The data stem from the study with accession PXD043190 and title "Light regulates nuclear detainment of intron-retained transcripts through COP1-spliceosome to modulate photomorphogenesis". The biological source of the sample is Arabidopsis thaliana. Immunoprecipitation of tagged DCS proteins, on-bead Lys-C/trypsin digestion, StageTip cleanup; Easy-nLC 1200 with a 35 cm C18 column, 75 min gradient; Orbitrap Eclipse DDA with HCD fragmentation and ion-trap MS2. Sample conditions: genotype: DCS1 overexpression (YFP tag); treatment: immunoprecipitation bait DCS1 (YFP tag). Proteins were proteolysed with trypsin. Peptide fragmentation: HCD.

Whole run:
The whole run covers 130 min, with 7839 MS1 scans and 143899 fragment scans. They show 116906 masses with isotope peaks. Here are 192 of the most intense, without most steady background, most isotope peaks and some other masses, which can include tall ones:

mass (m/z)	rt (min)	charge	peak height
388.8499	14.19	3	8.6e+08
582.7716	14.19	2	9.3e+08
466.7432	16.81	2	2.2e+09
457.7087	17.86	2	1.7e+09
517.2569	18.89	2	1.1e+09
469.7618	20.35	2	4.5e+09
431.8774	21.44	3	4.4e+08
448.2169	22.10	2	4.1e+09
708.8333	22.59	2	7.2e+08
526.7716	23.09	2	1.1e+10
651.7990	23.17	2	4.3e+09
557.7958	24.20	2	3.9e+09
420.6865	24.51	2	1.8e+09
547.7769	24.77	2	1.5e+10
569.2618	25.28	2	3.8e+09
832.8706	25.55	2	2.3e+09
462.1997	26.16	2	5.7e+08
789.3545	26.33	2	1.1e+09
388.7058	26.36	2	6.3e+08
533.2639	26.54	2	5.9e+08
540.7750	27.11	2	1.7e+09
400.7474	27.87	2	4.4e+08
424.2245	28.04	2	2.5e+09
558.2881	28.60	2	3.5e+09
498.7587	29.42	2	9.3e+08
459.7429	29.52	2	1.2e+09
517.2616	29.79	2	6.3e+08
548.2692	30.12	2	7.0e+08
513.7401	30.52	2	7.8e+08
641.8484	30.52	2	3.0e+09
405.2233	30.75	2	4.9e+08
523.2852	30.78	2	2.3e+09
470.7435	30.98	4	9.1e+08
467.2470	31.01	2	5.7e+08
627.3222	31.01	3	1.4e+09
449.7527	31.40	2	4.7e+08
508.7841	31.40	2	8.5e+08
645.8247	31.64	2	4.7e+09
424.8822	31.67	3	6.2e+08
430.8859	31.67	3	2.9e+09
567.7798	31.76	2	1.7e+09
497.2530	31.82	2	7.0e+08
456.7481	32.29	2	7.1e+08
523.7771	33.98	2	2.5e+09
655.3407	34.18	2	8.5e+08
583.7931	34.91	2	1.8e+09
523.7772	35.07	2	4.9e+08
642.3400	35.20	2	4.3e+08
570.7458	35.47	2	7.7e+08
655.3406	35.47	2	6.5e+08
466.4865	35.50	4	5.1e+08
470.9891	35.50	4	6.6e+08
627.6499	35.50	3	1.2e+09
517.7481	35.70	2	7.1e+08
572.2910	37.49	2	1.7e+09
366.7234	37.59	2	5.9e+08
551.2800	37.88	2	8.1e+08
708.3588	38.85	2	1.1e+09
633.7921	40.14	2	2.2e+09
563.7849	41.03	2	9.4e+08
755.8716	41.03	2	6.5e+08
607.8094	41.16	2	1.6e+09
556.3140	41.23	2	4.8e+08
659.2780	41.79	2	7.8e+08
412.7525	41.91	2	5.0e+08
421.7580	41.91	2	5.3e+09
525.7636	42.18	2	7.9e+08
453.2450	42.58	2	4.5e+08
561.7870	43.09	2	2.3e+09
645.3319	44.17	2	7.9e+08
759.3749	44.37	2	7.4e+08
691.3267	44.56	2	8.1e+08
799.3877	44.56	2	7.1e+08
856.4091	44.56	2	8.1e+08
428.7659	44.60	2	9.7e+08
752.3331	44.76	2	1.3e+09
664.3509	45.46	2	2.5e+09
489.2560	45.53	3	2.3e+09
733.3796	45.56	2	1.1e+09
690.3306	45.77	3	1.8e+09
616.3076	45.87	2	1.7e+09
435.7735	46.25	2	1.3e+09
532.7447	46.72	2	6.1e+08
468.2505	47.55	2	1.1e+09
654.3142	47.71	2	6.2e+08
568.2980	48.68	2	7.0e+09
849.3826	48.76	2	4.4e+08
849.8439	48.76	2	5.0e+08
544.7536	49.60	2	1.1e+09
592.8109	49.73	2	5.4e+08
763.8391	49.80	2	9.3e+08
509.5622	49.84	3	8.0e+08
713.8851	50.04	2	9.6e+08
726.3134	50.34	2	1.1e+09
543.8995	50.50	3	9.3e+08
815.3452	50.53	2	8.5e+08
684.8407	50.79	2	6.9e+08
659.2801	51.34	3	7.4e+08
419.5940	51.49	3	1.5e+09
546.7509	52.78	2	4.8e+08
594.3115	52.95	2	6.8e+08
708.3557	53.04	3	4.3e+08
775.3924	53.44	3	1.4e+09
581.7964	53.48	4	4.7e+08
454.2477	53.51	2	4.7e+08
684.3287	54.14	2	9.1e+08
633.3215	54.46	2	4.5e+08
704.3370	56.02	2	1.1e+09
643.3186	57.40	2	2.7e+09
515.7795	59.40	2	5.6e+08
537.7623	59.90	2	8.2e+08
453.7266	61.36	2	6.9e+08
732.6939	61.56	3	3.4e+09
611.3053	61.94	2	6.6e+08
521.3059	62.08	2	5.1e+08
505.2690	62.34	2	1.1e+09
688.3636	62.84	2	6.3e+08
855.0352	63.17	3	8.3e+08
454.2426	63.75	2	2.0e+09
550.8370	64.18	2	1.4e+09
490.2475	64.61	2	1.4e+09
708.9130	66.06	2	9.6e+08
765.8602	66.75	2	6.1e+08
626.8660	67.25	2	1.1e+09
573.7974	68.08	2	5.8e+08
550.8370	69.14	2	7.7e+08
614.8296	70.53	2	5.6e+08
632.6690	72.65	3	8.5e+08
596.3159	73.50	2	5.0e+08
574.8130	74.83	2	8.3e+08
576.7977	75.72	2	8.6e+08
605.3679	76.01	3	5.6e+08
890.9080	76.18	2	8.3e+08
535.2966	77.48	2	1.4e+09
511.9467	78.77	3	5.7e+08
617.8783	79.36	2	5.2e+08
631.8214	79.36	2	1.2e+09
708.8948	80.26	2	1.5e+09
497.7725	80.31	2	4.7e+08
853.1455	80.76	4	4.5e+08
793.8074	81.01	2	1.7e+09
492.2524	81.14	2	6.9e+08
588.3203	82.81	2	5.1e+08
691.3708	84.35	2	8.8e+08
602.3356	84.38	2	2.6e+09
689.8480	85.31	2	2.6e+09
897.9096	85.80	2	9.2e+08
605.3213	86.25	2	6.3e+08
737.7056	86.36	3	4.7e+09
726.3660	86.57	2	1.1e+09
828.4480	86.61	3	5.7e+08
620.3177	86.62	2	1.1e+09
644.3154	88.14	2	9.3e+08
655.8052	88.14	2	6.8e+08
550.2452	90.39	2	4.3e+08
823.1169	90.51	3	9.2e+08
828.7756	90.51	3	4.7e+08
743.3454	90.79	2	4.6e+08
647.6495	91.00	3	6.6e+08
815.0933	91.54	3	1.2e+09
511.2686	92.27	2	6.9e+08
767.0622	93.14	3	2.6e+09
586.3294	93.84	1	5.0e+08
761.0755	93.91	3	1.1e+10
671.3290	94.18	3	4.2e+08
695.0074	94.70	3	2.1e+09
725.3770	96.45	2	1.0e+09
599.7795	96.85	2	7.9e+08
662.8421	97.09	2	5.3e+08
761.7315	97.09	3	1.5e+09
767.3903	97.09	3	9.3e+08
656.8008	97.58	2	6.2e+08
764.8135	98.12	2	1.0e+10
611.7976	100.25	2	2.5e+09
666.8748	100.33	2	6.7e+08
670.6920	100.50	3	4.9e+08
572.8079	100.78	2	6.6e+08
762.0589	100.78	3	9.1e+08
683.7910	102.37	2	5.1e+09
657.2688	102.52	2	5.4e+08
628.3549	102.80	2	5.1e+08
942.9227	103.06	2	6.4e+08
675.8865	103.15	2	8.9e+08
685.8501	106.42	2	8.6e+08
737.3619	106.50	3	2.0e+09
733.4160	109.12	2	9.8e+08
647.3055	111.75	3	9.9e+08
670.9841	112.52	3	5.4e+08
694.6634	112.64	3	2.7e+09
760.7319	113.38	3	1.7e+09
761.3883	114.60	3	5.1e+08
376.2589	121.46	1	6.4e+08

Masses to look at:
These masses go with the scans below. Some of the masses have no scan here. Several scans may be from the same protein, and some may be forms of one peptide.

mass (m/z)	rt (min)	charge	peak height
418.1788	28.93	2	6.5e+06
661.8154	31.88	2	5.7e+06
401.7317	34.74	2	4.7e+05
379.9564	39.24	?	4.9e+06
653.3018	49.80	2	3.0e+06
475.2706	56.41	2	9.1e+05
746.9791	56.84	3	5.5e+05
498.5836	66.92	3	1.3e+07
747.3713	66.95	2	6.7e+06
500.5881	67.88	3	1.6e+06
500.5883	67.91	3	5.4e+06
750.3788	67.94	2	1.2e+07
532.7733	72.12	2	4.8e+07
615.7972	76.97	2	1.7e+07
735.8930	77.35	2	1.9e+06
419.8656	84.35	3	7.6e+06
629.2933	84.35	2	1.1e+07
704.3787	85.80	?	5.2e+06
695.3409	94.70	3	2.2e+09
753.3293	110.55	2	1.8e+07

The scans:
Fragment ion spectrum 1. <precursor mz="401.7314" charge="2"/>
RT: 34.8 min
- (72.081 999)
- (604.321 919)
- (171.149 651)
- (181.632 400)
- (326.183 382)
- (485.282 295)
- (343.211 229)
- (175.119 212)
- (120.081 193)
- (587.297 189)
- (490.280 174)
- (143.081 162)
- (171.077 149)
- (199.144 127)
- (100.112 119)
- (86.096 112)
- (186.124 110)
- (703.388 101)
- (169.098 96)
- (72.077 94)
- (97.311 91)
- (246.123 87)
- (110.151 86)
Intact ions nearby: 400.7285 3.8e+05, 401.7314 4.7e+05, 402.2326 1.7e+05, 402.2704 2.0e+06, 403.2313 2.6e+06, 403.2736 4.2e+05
Assignment: VVNFPAR
P(correct): 99%
Protein: AT-rich interactive domain-containing protein 5 (ARID5, Q0WNR6)
Fragment assignments: 72.081: V immonium | 120.081: F immonium | 169.098: internal PA | 171.149: a2 | 175.119: y1 | 199.144: b2 | 326.183: y3-NH3 | 343.211: y3 | 490.280: y4 | 587.297: y5-NH3 | 604.321: y5 | 703.388: y6

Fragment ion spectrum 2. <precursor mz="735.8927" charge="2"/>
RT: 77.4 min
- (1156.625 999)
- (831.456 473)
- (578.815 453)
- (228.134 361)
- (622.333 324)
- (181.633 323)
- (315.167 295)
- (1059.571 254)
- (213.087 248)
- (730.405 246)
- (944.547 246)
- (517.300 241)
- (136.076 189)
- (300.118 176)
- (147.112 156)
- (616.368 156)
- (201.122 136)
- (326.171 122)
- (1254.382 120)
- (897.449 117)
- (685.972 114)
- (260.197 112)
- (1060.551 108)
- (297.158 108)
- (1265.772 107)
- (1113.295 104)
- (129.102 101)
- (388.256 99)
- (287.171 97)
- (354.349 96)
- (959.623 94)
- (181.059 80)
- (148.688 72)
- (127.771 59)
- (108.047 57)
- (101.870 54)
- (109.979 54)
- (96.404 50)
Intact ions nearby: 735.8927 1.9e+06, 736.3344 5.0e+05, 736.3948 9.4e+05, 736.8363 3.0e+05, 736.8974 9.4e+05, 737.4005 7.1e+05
Assignment: GGLSPDLTNVEQIK
P(correct): 99%
Protein: Serine/threonine-protein phosphatase PP1 isozyme 2 (TOPP2, P48482)
Fragment assignments: 129.102: y1-H2O | 147.112: y1 | 201.122: internal LS | 213.087: internal PD | 228.134: b3 | 260.197: y2 | 287.171: a4 | 297.158: b4-H2O | 300.118: internal SPD | 315.167: b4 | 326.171: internal PDL | 388.256: y3 | 517.300: y4 | 578.815: y10 2+ | 616.368: y5 | 622.333: y11 2+ | 730.405: y6 | 831.456: y7 | 944.547: y8 | 1059.571: y9 | 1156.625: y10

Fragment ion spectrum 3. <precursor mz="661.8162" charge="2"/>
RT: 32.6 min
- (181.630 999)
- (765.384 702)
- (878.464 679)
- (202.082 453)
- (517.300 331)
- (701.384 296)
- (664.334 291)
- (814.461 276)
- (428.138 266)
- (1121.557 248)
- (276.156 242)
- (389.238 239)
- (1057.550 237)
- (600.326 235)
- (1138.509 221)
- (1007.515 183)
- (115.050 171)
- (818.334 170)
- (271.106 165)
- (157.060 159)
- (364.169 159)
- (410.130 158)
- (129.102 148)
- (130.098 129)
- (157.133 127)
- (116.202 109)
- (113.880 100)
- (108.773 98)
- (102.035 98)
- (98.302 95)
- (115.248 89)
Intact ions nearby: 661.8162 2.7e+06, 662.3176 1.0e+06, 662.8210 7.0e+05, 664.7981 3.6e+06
Assignment: SNGGELTM(+15.99)GAIEK
P(correct): 99%
Protein: Allene oxide synthase, chloroplastic (CYP74A, Q96242)
Fragment assignments: 115.050: internal GG | 129.102: y1-H2O | 202.082: b2 | 276.156: y2 | 389.238: y3 | 428.138: b5-NH3 | 517.300: y5 | 664.334: y6 | 701.384: y7-CH4SO | 765.384: y7 | 878.464: y8 | 1007.515: y9 | 1057.550: y11-CH4SO | 1121.557: y11

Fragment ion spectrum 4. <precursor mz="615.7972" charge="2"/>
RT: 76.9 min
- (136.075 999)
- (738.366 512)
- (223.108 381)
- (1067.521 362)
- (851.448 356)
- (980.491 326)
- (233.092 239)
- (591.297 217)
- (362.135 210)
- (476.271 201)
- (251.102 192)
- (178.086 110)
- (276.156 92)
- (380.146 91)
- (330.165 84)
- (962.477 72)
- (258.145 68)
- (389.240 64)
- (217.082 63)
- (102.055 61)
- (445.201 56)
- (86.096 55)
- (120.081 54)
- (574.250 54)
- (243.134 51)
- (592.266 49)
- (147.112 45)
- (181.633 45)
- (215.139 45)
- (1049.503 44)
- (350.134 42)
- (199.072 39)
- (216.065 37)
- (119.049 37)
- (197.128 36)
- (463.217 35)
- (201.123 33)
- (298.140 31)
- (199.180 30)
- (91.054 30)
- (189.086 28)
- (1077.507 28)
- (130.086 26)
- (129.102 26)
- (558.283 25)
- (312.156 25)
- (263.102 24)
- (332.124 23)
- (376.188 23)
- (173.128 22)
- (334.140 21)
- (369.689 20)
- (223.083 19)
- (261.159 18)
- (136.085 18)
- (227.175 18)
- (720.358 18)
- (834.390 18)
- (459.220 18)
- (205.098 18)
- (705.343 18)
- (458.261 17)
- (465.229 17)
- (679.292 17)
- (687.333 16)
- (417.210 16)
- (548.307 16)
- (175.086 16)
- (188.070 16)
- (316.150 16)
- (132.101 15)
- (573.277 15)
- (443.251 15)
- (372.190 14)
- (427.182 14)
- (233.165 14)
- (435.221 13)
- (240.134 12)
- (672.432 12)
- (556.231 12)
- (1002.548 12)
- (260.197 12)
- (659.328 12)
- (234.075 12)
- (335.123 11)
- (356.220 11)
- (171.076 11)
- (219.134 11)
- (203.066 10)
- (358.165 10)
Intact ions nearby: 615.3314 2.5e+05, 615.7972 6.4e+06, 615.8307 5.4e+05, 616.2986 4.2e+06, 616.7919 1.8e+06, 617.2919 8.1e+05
Assignment: YSELFDSLEK
P(correct): 99%
Protein: Allene oxide synthase, chloroplastic (CYP74A, Q96242)
Fragment assignments: 86.096: L/I immonium | 102.055: E immonium | 120.081: F immonium | 129.102: y1-H2O | 130.086: y1-NH3 | 136.075: Y immonium | 147.112: y1 | 173.128: internal SL-CO | 189.086: internal SE-CO | 199.072: internal SE-H2O | 201.123: internal SL | 203.066: internal DS | 215.139: internal EL-CO | 217.082: internal SE | 223.108: a2 | 233.092: b2-H2O | 233.165: internal LF-CO | 243.134: internal EL | 251.102: b2 | 258.145: y2-H2O | 261.159: internal LF | 263.102: internal FD | 276.156: y2 | 298.140: internal DSL-H2O | 312.156: internal SEL-H2O | 316.150: internal DSL | 330.165: internal SEL | 332.124: internal FDS-H2O | 350.134: internal FDS | 362.135: b3-H2O | 369.689: y6 2+ | 376.188: internal LFD | 380.146: b3 | 389.240: y3 | 458.261: y4-H2O | 463.217: internal LFDS | 476.271: y4 | 591.297: y5 | 720.358: y6-H2O | 738.366: y6 | 851.448: y7 | 962.477: y8-H2O | 980.491: y8 | 1049.503: y9-H2O | 1067.521: y9

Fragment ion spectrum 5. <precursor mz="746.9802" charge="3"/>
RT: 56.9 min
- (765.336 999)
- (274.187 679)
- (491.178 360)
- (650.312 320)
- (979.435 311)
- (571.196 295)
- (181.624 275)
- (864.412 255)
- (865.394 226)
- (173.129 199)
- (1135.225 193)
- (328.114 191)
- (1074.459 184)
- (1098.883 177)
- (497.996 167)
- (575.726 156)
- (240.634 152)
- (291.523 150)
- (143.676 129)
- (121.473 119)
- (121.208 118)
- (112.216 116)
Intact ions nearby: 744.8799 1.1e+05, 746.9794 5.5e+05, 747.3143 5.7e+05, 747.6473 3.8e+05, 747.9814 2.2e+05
Assignment: SLNPDYDPDDQDVDSSSDVR
P(correct): 90%
Protein: pyruvate dehydrogenase (acetyl-transferring) (AT9943_LOCUS8484, A0A7G2EFE5)
Fragment assignments: 173.129: a2 | 274.187: y2 | 328.114: internal DPD | 491.178: internal PDYD | 650.312: y6 | 765.336: y7 | 864.412: y8 | 979.435: y9

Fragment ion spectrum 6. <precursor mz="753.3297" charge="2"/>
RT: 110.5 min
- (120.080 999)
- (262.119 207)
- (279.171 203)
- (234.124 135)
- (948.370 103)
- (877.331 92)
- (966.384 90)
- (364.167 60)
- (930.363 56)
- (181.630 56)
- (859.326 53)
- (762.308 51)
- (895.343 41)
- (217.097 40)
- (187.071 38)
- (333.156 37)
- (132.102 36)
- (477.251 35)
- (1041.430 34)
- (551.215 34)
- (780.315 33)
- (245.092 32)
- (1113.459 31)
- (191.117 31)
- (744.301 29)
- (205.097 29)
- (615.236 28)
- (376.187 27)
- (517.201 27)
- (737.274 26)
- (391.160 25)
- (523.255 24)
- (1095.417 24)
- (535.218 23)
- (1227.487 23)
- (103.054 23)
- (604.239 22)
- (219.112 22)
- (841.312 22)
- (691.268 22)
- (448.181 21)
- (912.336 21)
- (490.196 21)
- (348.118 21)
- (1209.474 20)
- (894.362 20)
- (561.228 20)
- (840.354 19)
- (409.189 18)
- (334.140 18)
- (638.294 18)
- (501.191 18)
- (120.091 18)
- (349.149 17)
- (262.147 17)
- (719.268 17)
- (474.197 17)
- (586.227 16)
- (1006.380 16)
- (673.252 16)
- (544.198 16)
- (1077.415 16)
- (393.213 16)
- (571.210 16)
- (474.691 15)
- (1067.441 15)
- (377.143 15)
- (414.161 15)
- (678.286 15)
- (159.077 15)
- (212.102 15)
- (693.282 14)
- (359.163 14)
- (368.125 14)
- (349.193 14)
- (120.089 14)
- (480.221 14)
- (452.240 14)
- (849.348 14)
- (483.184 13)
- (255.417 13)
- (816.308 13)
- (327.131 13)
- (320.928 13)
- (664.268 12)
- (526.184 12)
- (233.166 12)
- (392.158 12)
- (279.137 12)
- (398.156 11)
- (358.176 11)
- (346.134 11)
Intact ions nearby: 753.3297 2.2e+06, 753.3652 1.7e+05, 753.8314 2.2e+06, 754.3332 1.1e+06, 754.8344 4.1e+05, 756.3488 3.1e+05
Assignment: ADFGGSSDGTAFNFL
P(correct): 99%
Protein: Allene oxide synthase, chloroplastic (CYP74A, Q96242)
Fragment assignments: 120.080: F immonium | 132.102: y1 | 159.077: a2 | 187.071: b2 | 191.117: internal AF-CO | 205.097: internal FG | 219.112: internal AF | 234.124: internal FN-CO | 262.119: internal FN | 279.171: y2 | 333.156: internal AFN | 334.140: b3 | 349.149: internal FGGS | 376.187: y3-NH3 | 377.143: internal DFGG | 391.160: b4 | 393.213: y3 | 409.189: internal FNF | 448.181: b5 | 480.221: internal AFNF | 517.201: b6-H2O | 523.255: y4-NH3 | 535.218: b6 | 604.239: b7-H2O | 719.268: b8-H2O | 737.274: b8 | 877.331: b10-H2O | 895.343: b10 | 948.370: b11-H2O | 966.384: b11 | 1113.459: b12 | 1209.474: b13-H2O | 1227.487: b13

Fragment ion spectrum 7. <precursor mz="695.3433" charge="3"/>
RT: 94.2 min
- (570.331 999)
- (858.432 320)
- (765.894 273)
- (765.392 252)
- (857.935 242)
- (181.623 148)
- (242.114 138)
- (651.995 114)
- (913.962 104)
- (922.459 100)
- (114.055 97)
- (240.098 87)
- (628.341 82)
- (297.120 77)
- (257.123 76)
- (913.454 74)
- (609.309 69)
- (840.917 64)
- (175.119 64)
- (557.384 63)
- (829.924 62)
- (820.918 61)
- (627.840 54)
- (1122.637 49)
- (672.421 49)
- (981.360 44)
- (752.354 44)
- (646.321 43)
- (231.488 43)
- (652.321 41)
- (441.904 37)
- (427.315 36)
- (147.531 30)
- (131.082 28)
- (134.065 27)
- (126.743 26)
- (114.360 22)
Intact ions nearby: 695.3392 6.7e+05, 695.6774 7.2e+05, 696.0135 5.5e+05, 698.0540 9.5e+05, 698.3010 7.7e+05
Assignment: (+42.01)-AQQGQGSMDPAALDDIIRR
P(correct): 99%
Protein: Serine/threonine-protein phosphatase PP1 isozyme 2 (TOPP2, P48482)
Fragment assignments: 114.055: b1 | 175.119: y1 | 242.114: b2 | 257.123: internal QQ | 557.384: y4 | 570.331: y10 2+ | 627.840: y11 2+ | 628.341: y11 2+ isotope | 672.421: y5 | 765.392: y14 2+ | 765.894: y14 2+ isotope | 820.918: y15-NH3 2+ | 857.935: y16 2+ | 858.432: y16 2+ isotope | 913.454: y17-NH3 2+ | 913.962: y17-NH3 2+ isotope | 1122.637: y10-NH3

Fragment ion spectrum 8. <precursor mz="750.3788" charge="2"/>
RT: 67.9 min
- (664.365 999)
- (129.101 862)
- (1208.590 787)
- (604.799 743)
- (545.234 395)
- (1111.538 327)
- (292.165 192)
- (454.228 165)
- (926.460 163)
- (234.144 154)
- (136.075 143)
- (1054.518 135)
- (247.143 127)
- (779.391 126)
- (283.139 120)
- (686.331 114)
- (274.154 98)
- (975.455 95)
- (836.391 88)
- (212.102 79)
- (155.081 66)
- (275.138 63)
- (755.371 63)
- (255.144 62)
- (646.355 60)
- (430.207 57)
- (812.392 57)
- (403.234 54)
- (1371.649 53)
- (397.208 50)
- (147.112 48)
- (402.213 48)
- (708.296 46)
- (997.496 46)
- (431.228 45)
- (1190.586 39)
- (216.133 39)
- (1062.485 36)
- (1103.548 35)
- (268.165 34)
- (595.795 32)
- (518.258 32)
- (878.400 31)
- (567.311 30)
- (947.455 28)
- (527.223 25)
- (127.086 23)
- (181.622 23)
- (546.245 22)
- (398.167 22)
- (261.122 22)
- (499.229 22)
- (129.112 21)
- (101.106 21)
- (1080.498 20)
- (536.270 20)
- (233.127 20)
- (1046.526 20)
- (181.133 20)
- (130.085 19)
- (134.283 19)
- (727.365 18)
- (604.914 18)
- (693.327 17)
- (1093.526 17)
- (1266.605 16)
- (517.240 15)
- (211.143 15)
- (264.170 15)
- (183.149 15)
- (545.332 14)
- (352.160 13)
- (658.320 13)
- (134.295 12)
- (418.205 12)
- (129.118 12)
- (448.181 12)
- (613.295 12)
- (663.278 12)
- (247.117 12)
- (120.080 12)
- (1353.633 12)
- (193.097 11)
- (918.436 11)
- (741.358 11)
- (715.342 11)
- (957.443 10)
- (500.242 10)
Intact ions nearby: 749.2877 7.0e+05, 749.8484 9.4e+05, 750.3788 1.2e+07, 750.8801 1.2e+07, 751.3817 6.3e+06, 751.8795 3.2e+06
Assignment: KYPGGAFDPLGYSK
P(correct): 99%
Protein: Chlorophyll a-b binding protein 6, chloroplastic (LHCA1, Q01667)
Fragment assignments: 101.106: a1 | 120.080: F immonium | 127.086: internal PG-CO | 129.101: y1-H2O | 130.085: y1-NH3 | 136.075: Y immonium | 147.112: y1 | 155.081: internal PG | 183.149: internal PL-CO | 211.143: internal PL | 212.102: internal PGG | 216.133: y2-H2O | 233.127: internal YP-CO | 234.144: y2 | 261.122: internal YP | 264.170: a2 | 268.165: internal PLG | 274.154: b2-H2O | 275.138: b2-NH3 | 283.139: internal PGGA | 292.165: b2 | 397.208: y3 | 430.207: internal PGGAF | 431.228: internal PLGY | 454.228: y4 | 518.258: internal PLGYS | 545.234: internal PGGAFD | 567.311: y5 | 595.795: y12-H2O 2+ | 604.799: y12 2+ | 646.355: y6-H2O | 664.365: y6 | 686.331: y13 2+ | 779.391: y7 | 836.391: b8 | 926.460: y8 | 997.496: y9 | 1046.526: b10 | 1054.518: y10 | 1093.526: y11-H2O | 1103.548: b11 | 1111.538: y11 | 1190.586: y12-H2O | 1208.590: y12 | 1266.605: b12 | 1353.633: b13 | 1371.649: y13

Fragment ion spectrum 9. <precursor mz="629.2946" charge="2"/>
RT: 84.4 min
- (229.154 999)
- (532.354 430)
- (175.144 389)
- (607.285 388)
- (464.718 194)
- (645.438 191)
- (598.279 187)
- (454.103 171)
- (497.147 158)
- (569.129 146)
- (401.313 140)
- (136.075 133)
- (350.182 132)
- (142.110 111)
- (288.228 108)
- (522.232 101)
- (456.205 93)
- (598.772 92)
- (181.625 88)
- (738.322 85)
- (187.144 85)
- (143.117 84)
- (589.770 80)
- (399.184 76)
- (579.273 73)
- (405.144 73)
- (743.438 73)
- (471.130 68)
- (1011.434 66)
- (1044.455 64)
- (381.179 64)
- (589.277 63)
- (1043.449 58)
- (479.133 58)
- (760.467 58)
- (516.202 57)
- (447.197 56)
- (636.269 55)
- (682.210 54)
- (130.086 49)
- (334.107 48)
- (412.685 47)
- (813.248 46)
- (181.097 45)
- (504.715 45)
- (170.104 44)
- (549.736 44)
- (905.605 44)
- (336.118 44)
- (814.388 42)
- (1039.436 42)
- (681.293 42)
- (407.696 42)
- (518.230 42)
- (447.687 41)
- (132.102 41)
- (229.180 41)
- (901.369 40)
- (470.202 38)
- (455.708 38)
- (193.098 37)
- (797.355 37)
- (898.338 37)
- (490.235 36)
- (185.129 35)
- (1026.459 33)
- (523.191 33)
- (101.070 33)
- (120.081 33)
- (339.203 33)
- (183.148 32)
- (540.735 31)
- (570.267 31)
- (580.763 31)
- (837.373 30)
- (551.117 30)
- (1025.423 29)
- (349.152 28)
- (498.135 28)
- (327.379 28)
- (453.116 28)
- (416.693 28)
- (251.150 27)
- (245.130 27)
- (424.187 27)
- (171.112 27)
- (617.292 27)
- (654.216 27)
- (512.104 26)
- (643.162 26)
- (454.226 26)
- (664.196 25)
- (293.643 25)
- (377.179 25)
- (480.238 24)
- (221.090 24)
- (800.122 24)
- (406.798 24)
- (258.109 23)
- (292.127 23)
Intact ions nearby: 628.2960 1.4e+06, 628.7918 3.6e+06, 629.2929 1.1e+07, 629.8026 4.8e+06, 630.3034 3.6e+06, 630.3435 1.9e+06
Assignment: AGEM(+15.99)LYGYQPL
P(correct): 99%
Protein: Allene oxide synthase, chloroplastic (CYP74A, Q96242)
Fragment assignments: 101.070: a2 | 132.102: y1 | 136.075: Y immonium | 229.154: y2 | 258.109: b3 | 334.107: internal GEM(+15.99) | 339.203: y3-H2O | 349.152: internal GYQ | 405.144: b4 | 490.235: a5 | 518.230: b5 | 617.292: b6-CH4SO | 681.293: b6 | 738.322: b7 | 837.373: b8-CH4SO | 901.369: b8 | 1011.434: b9-H2O

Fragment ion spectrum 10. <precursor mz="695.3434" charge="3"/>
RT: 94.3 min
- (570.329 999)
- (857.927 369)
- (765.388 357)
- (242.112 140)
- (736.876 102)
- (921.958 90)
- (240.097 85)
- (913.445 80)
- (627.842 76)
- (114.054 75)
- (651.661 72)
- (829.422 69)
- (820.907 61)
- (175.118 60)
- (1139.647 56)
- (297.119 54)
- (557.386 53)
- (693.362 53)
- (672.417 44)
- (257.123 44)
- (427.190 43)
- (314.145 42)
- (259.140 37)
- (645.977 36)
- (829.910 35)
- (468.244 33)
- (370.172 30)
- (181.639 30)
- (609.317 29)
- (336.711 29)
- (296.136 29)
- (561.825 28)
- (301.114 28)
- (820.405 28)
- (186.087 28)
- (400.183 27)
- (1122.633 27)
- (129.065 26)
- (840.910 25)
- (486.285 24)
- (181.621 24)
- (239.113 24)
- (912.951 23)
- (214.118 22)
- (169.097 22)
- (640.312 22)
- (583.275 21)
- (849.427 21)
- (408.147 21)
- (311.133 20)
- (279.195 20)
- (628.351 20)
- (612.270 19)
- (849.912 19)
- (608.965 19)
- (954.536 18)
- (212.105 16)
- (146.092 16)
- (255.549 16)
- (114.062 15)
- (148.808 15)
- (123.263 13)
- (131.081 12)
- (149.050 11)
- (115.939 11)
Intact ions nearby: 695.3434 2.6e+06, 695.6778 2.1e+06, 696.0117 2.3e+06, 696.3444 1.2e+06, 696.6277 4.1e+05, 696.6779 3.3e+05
The same precursor as scan 7 and at about the same time. Shared peaks include scan 7's b2, y1, y4, y5, y10 2+, y11 2+, y14 2+ and y16 2+.
Assignment: (+42.01)-AQQGQGSMDPAALDDIIRR
P(correct): 99%
Protein: Serine/threonine-protein phosphatase PP1 isozyme 2 (TOPP2, P48482)
Fragment assignments: 114.054: b1 | 169.097: internal PA | 175.118: y1 | 186.087: internal QG | 214.118: a2 | 242.112: b2 | 257.123: internal QQ | 279.195: y4 2+ | 314.145: internal QQG | 336.711: y5 2+ | 370.172: b3 | 427.190: b4 | 468.244: internal PAALD | 486.285: y8 2+ | 557.386: y4 | 570.329: y10 2+ | 612.270: b6 | 627.842: y11 2+ | 672.417: y5 | 693.362: y12 2+ | 736.876: y13 2+ | 765.388: y14 2+ | 820.405: y15-H2O 2+ | 820.907: y15-NH3 2+ | 829.422: y15 2+ | 857.927: y16 2+ | 912.951: y17-H2O 2+ | 913.445: y17-NH3 2+ | 921.958: y17 2+ | 954.536: y8-NH3 | 1122.633: y10-NH3 | 1139.647: y10

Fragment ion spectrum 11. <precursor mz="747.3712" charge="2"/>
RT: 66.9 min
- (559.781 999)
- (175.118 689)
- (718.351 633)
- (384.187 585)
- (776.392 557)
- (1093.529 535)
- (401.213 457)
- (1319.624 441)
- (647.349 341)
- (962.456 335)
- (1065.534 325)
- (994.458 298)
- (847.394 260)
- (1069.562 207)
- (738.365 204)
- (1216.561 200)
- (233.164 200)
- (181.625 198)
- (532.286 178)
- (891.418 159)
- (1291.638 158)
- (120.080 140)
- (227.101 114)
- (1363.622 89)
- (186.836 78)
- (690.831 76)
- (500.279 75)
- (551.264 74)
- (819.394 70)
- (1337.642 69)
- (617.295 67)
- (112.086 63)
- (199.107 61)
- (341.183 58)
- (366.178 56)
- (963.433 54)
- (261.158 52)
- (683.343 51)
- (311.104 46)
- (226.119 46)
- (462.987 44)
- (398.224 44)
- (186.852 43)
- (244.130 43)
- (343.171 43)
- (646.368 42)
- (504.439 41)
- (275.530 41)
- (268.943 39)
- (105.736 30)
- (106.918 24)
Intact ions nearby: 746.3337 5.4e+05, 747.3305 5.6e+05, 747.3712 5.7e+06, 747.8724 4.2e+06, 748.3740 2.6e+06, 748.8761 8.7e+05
Assignment: IFDRADEFVPER
P(correct): 99%
Protein: Allene oxide synthase, chloroplastic (CYP74A, Q96242)
Fragment assignments: 112.086: R-NH3 immonium | 120.080: F immonium | 175.118: y1 | 199.107: internal PE-CO | 227.101: internal PE | 233.164: a2 | 261.158: b2 | 343.171: internal DRA | 384.187: y3-NH3 | 401.213: y3 | 500.279: y4 | 532.286: b4 | 551.264: y9-NH3 2+ | 559.781: y9 2+ | 617.295: y10 2+ | 647.349: y5 | 690.831: y11 2+ | 718.351: b6 | 738.365: parent-H2O 2+ | 776.392: y6 | 819.394: a7 | 847.394: b7 | 891.418: y7 | 962.456: y8 | 994.458: b8 | 1065.534: a9 | 1093.529: b9 | 1216.561: y10-NH3 | 1319.624: b11 | 1363.622: y11-NH3

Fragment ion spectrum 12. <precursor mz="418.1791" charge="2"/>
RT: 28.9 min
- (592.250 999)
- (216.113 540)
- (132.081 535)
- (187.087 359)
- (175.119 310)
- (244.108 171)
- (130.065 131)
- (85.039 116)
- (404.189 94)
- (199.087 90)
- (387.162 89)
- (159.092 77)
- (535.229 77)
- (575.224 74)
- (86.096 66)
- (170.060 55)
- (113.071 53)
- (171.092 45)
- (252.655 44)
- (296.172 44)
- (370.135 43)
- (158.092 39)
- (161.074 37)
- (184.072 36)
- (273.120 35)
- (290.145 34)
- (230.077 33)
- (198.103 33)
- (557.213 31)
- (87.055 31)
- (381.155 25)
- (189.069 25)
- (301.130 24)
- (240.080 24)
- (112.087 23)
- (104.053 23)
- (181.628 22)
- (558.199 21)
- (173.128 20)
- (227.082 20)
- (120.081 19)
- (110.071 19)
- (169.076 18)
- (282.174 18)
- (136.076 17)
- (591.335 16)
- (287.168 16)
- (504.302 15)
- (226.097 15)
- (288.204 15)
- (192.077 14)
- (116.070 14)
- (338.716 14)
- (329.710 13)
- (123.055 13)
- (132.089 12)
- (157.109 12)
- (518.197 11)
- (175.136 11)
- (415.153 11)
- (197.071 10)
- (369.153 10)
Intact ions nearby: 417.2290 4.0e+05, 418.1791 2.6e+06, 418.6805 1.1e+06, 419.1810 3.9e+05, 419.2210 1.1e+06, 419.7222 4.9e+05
Assignment: GWGMNDR
P(correct): 99%
Protein: Serine/threonine-protein phosphatase PP1 isozyme 2 (TOPP2, P48482) (or a close relative)
Fragment assignments: 87.055: N immonium | 104.053: M immonium | 112.087: R-NH3 immonium | 157.109: y1-H2O | 158.092: y1-NH3 | 159.092: W immonium | 161.074: internal GM-CO | 175.119: y1 | 189.069: internal GM | 216.113: a2 | 226.097: b2-H2O | 230.077: internal ND | 244.108: b2 | 273.120: y2-NH3 | 290.145: y2 | 301.130: b3 | 381.155: y6-NH3 2+ | 387.162: y3-NH3 | 404.189: y3 | 518.197: y4-NH3 | 535.229: y4 | 575.224: y5-NH3 | 592.250: y5

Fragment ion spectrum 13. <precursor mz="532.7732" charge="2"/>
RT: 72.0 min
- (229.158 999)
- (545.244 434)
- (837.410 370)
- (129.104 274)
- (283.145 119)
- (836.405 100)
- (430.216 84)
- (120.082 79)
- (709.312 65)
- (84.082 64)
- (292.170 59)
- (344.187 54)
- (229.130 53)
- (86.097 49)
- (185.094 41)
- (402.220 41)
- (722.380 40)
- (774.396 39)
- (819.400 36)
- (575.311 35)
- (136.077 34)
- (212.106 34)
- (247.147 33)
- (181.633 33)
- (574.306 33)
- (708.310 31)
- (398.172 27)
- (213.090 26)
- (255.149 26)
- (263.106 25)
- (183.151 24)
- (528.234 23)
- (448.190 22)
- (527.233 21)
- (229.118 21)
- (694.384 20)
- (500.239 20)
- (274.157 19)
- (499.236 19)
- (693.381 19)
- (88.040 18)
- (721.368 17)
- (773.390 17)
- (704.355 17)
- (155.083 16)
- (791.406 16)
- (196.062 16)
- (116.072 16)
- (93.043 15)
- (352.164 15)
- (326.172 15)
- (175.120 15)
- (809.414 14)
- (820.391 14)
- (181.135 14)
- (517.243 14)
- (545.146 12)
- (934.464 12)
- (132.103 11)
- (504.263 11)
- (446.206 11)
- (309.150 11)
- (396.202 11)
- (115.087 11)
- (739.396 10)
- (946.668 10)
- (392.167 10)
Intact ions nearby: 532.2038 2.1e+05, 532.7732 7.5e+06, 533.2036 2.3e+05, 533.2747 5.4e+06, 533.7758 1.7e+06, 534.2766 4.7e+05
Compared with scan 8, the neutral mass is about 435.21 Da lighter. The peaks in common include that scan's b2 and b8. Shifted by that mass: scan 8's y5 to 132.103 (y1 here), y6 to 229.158 (y2 here), y7 to 344.187 (y3 here), y12 to 773.390 (y8 here).
Assignment: KYPGGAFDPL
P(correct): 98%
Protein: Chlorophyll a-b binding protein 6, chloroplastic (LHCA1, Q01667)
Fragment assignments: 84.082: K-NH3 immonium | 86.097: L/I immonium | 88.040: D immonium | 120.082: F immonium | 132.103: y1 | 136.077: Y immonium | 212.106: internal PGG | 229.158: y2 | 274.157: b2-H2O | 283.145: internal PGGA | 292.170: b2 | 326.172: y3-H2O | 344.187: y3 | 430.216: internal PGGAF | 545.244: internal PGGAFD | 574.306: b6 | 693.381: a7 | 704.355: b7-NH3 | 721.368: b7 | 773.390: y8 | 836.405: b8

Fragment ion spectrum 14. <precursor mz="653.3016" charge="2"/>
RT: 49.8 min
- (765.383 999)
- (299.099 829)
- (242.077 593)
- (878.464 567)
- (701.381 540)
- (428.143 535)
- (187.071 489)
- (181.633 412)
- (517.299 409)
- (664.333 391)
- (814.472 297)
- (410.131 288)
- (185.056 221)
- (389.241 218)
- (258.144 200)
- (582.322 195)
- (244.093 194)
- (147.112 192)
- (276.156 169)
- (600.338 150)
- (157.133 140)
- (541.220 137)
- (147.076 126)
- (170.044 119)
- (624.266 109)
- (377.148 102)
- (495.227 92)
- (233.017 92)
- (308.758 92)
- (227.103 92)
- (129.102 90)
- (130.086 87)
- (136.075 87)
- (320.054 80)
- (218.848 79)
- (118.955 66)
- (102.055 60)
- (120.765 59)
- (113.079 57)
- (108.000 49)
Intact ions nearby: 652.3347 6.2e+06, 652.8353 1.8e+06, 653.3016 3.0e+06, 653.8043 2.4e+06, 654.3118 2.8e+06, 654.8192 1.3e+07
Compared with scan 3, the neutral mass is about 17.03 Da lighter. The peaks in common include scan 3's y2, y3, y5, y6, y7 and y8. Moved by the same mass: that scan's b2 to 185.056.
Assignment: SN(-17.03)GGELTM(+15.99)GAIEK
P(correct): 75%
Protein: Allene oxide synthase, chloroplastic (CYP74A, Q96242), if the peptide is right
Fragment assignments: 102.055: E immonium | 129.102: y1-H2O | 130.086: y1-NH3 | 147.112: y1 | 185.056: b2 | 187.071: internal GE | 242.077: b3 | 244.093: internal GGE | 258.144: y2-H2O | 276.156: y2 | 299.099: b4 | 377.148: internal TM(+15.99)GA | 389.241: y3 | 410.131: b5-H2O | 428.143: b5 | 517.299: y5 | 541.220: b6 | 600.338: y6-CH4SO | 624.266: b7-H2O | 664.333: y6 | 701.381: y7-CH4SO | 765.383: y7 | 814.472: y8-CH4SO | 878.464: y8

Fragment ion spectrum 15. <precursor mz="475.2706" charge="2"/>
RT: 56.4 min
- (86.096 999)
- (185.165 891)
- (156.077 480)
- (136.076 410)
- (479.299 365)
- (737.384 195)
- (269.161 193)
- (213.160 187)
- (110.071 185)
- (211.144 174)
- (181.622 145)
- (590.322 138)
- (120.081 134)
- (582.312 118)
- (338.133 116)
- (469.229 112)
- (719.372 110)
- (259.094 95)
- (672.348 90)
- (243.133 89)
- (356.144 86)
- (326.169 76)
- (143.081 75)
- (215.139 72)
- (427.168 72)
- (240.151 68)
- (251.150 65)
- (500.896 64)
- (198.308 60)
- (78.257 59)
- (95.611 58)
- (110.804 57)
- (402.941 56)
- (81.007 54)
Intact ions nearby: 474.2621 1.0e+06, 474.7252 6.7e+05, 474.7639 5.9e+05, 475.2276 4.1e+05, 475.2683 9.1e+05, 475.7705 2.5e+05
Assignment: VIEEPLIH
P(correct): 95%
Protein: Allene oxide synthase, chloroplastic (CYP74A, Q96242)
Fragment assignments: 86.096: L/I immonium | 110.071: H immonium | 156.077: y1 | 185.165: a2 | 211.144: internal PL | 213.160: b2 | 215.139: internal IE-CO | 240.151: y4 2+ | 243.133: internal IE | 251.150: y2-H2O | 259.094: internal EE | 269.161: y2 | 338.133: internal EEP-H2O | 356.144: internal EEP | 469.229: internal IEEP | 479.299: y4 | 719.372: y6-H2O | 737.384: y6

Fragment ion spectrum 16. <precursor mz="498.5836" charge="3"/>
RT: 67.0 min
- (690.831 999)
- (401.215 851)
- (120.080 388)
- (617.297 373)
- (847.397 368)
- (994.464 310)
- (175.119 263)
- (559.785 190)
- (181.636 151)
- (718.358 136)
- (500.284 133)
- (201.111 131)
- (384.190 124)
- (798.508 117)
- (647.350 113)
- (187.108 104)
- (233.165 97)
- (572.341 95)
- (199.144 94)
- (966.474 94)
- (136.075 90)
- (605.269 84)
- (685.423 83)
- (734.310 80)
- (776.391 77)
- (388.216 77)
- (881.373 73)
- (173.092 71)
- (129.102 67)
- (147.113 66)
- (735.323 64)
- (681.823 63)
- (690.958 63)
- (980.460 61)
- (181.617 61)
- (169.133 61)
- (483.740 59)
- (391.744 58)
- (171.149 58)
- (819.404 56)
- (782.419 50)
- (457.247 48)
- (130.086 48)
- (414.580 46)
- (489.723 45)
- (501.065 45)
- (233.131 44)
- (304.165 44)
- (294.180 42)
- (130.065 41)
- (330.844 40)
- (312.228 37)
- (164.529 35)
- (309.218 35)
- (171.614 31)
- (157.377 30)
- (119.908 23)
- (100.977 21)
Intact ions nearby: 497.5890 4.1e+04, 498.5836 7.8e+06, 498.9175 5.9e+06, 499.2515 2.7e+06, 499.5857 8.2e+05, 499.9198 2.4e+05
Same neutral mass as scan 11, in a different charge state and at about the same time. Recurring here: scan 11's y1, y3, y4, y5, y6, y9 2+, y10 2+ and y11 2+.
Assignment: IFDRADEFVPER
P(correct): 99%
Protein: Allene oxide synthase, chloroplastic (CYP74A, Q96242)
Fragment assignments: 120.080: F immonium | 175.119: y1 | 201.111: y3 2+ | 233.165: a2 | 304.165: y2 | 384.190: y3-NH3 | 401.215: y3 | 500.284: y4 | 559.785: y9 2+ | 617.297: y10 2+ | 647.350: y5 | 681.823: y11-H2O 2+ | 690.831: y11 2+ | 718.358: b6 | 776.391: y6 | 819.404: a7 | 847.397: b7 | 966.474: a8 | 994.464: b8

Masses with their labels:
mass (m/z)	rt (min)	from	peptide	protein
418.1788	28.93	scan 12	GWGMNDR	TOPP2 (or a close relative)
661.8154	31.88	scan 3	SNGGELTM(+15.99)GAIEK	CYP74A
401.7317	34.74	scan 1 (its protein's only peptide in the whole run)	VVNFPAR	ARID5 (rests on one peptide)
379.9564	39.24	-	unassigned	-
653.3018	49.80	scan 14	SN(-17.03)GGELTM(+15.99)GAIEK (uncertain)	CYP74A, if the peptide is right
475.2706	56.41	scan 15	VIEEPLIH	CYP74A
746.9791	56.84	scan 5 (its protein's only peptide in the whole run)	SLNPDYDPDDQDVDSSSDVR	pyruvate dehydrogenase (acetyl-transferring) (A0A7G2EFE5) (rests on one peptide)
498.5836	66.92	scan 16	IFDRADEFVPER	CYP74A
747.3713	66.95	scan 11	IFDRADEFVPER	CYP74A
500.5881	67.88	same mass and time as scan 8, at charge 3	KYPGGAFDPLGYSK	LHCA1
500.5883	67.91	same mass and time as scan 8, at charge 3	KYPGGAFDPLGYSK	LHCA1
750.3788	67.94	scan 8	KYPGGAFDPLGYSK	LHCA1
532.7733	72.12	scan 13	KYPGGAFDPL	LHCA1
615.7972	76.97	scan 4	YSELFDSLEK	CYP74A
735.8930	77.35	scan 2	GGLSPDLTNVEQIK	TOPP2
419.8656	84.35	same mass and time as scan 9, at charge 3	AGEM(+15.99)LYGYQPL	CYP74A
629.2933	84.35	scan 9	AGEM(+15.99)LYGYQPL	CYP74A
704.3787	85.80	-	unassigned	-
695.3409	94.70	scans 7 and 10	(+42.01)-AQQGQGSMDPAALDDIIRR	TOPP2
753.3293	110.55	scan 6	ADFGGSSDGTAFNFL	CYP74A

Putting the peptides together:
- Scans 2, 7, 10 and 12: 3 peptides of Serine/threonine-protein phosphatase PP1 isozyme 2 (TOPP2, P48482). These scans cover residues 2-20, 180-193 and 221-227 of its 312 residues. 1 of the peptides could also come from a close relative.
- Scans 3, 4, 6, 9, 11, 15 and 16: 6 peptides of Allene oxide synthase, chloroplastic (CYP74A, Q96242). These scans cover residues 190-199, 207-221, 262-269, 358-370, 412-422 and 429-440 of its 518 residues. Scan 14 may belong here too.
- Scans 8 and 13: 2 peptides of Chlorophyll a-b binding protein 6, chloroplastic (LHCA1, Q01667). These scans cover residues 166-179 of its 241 residues.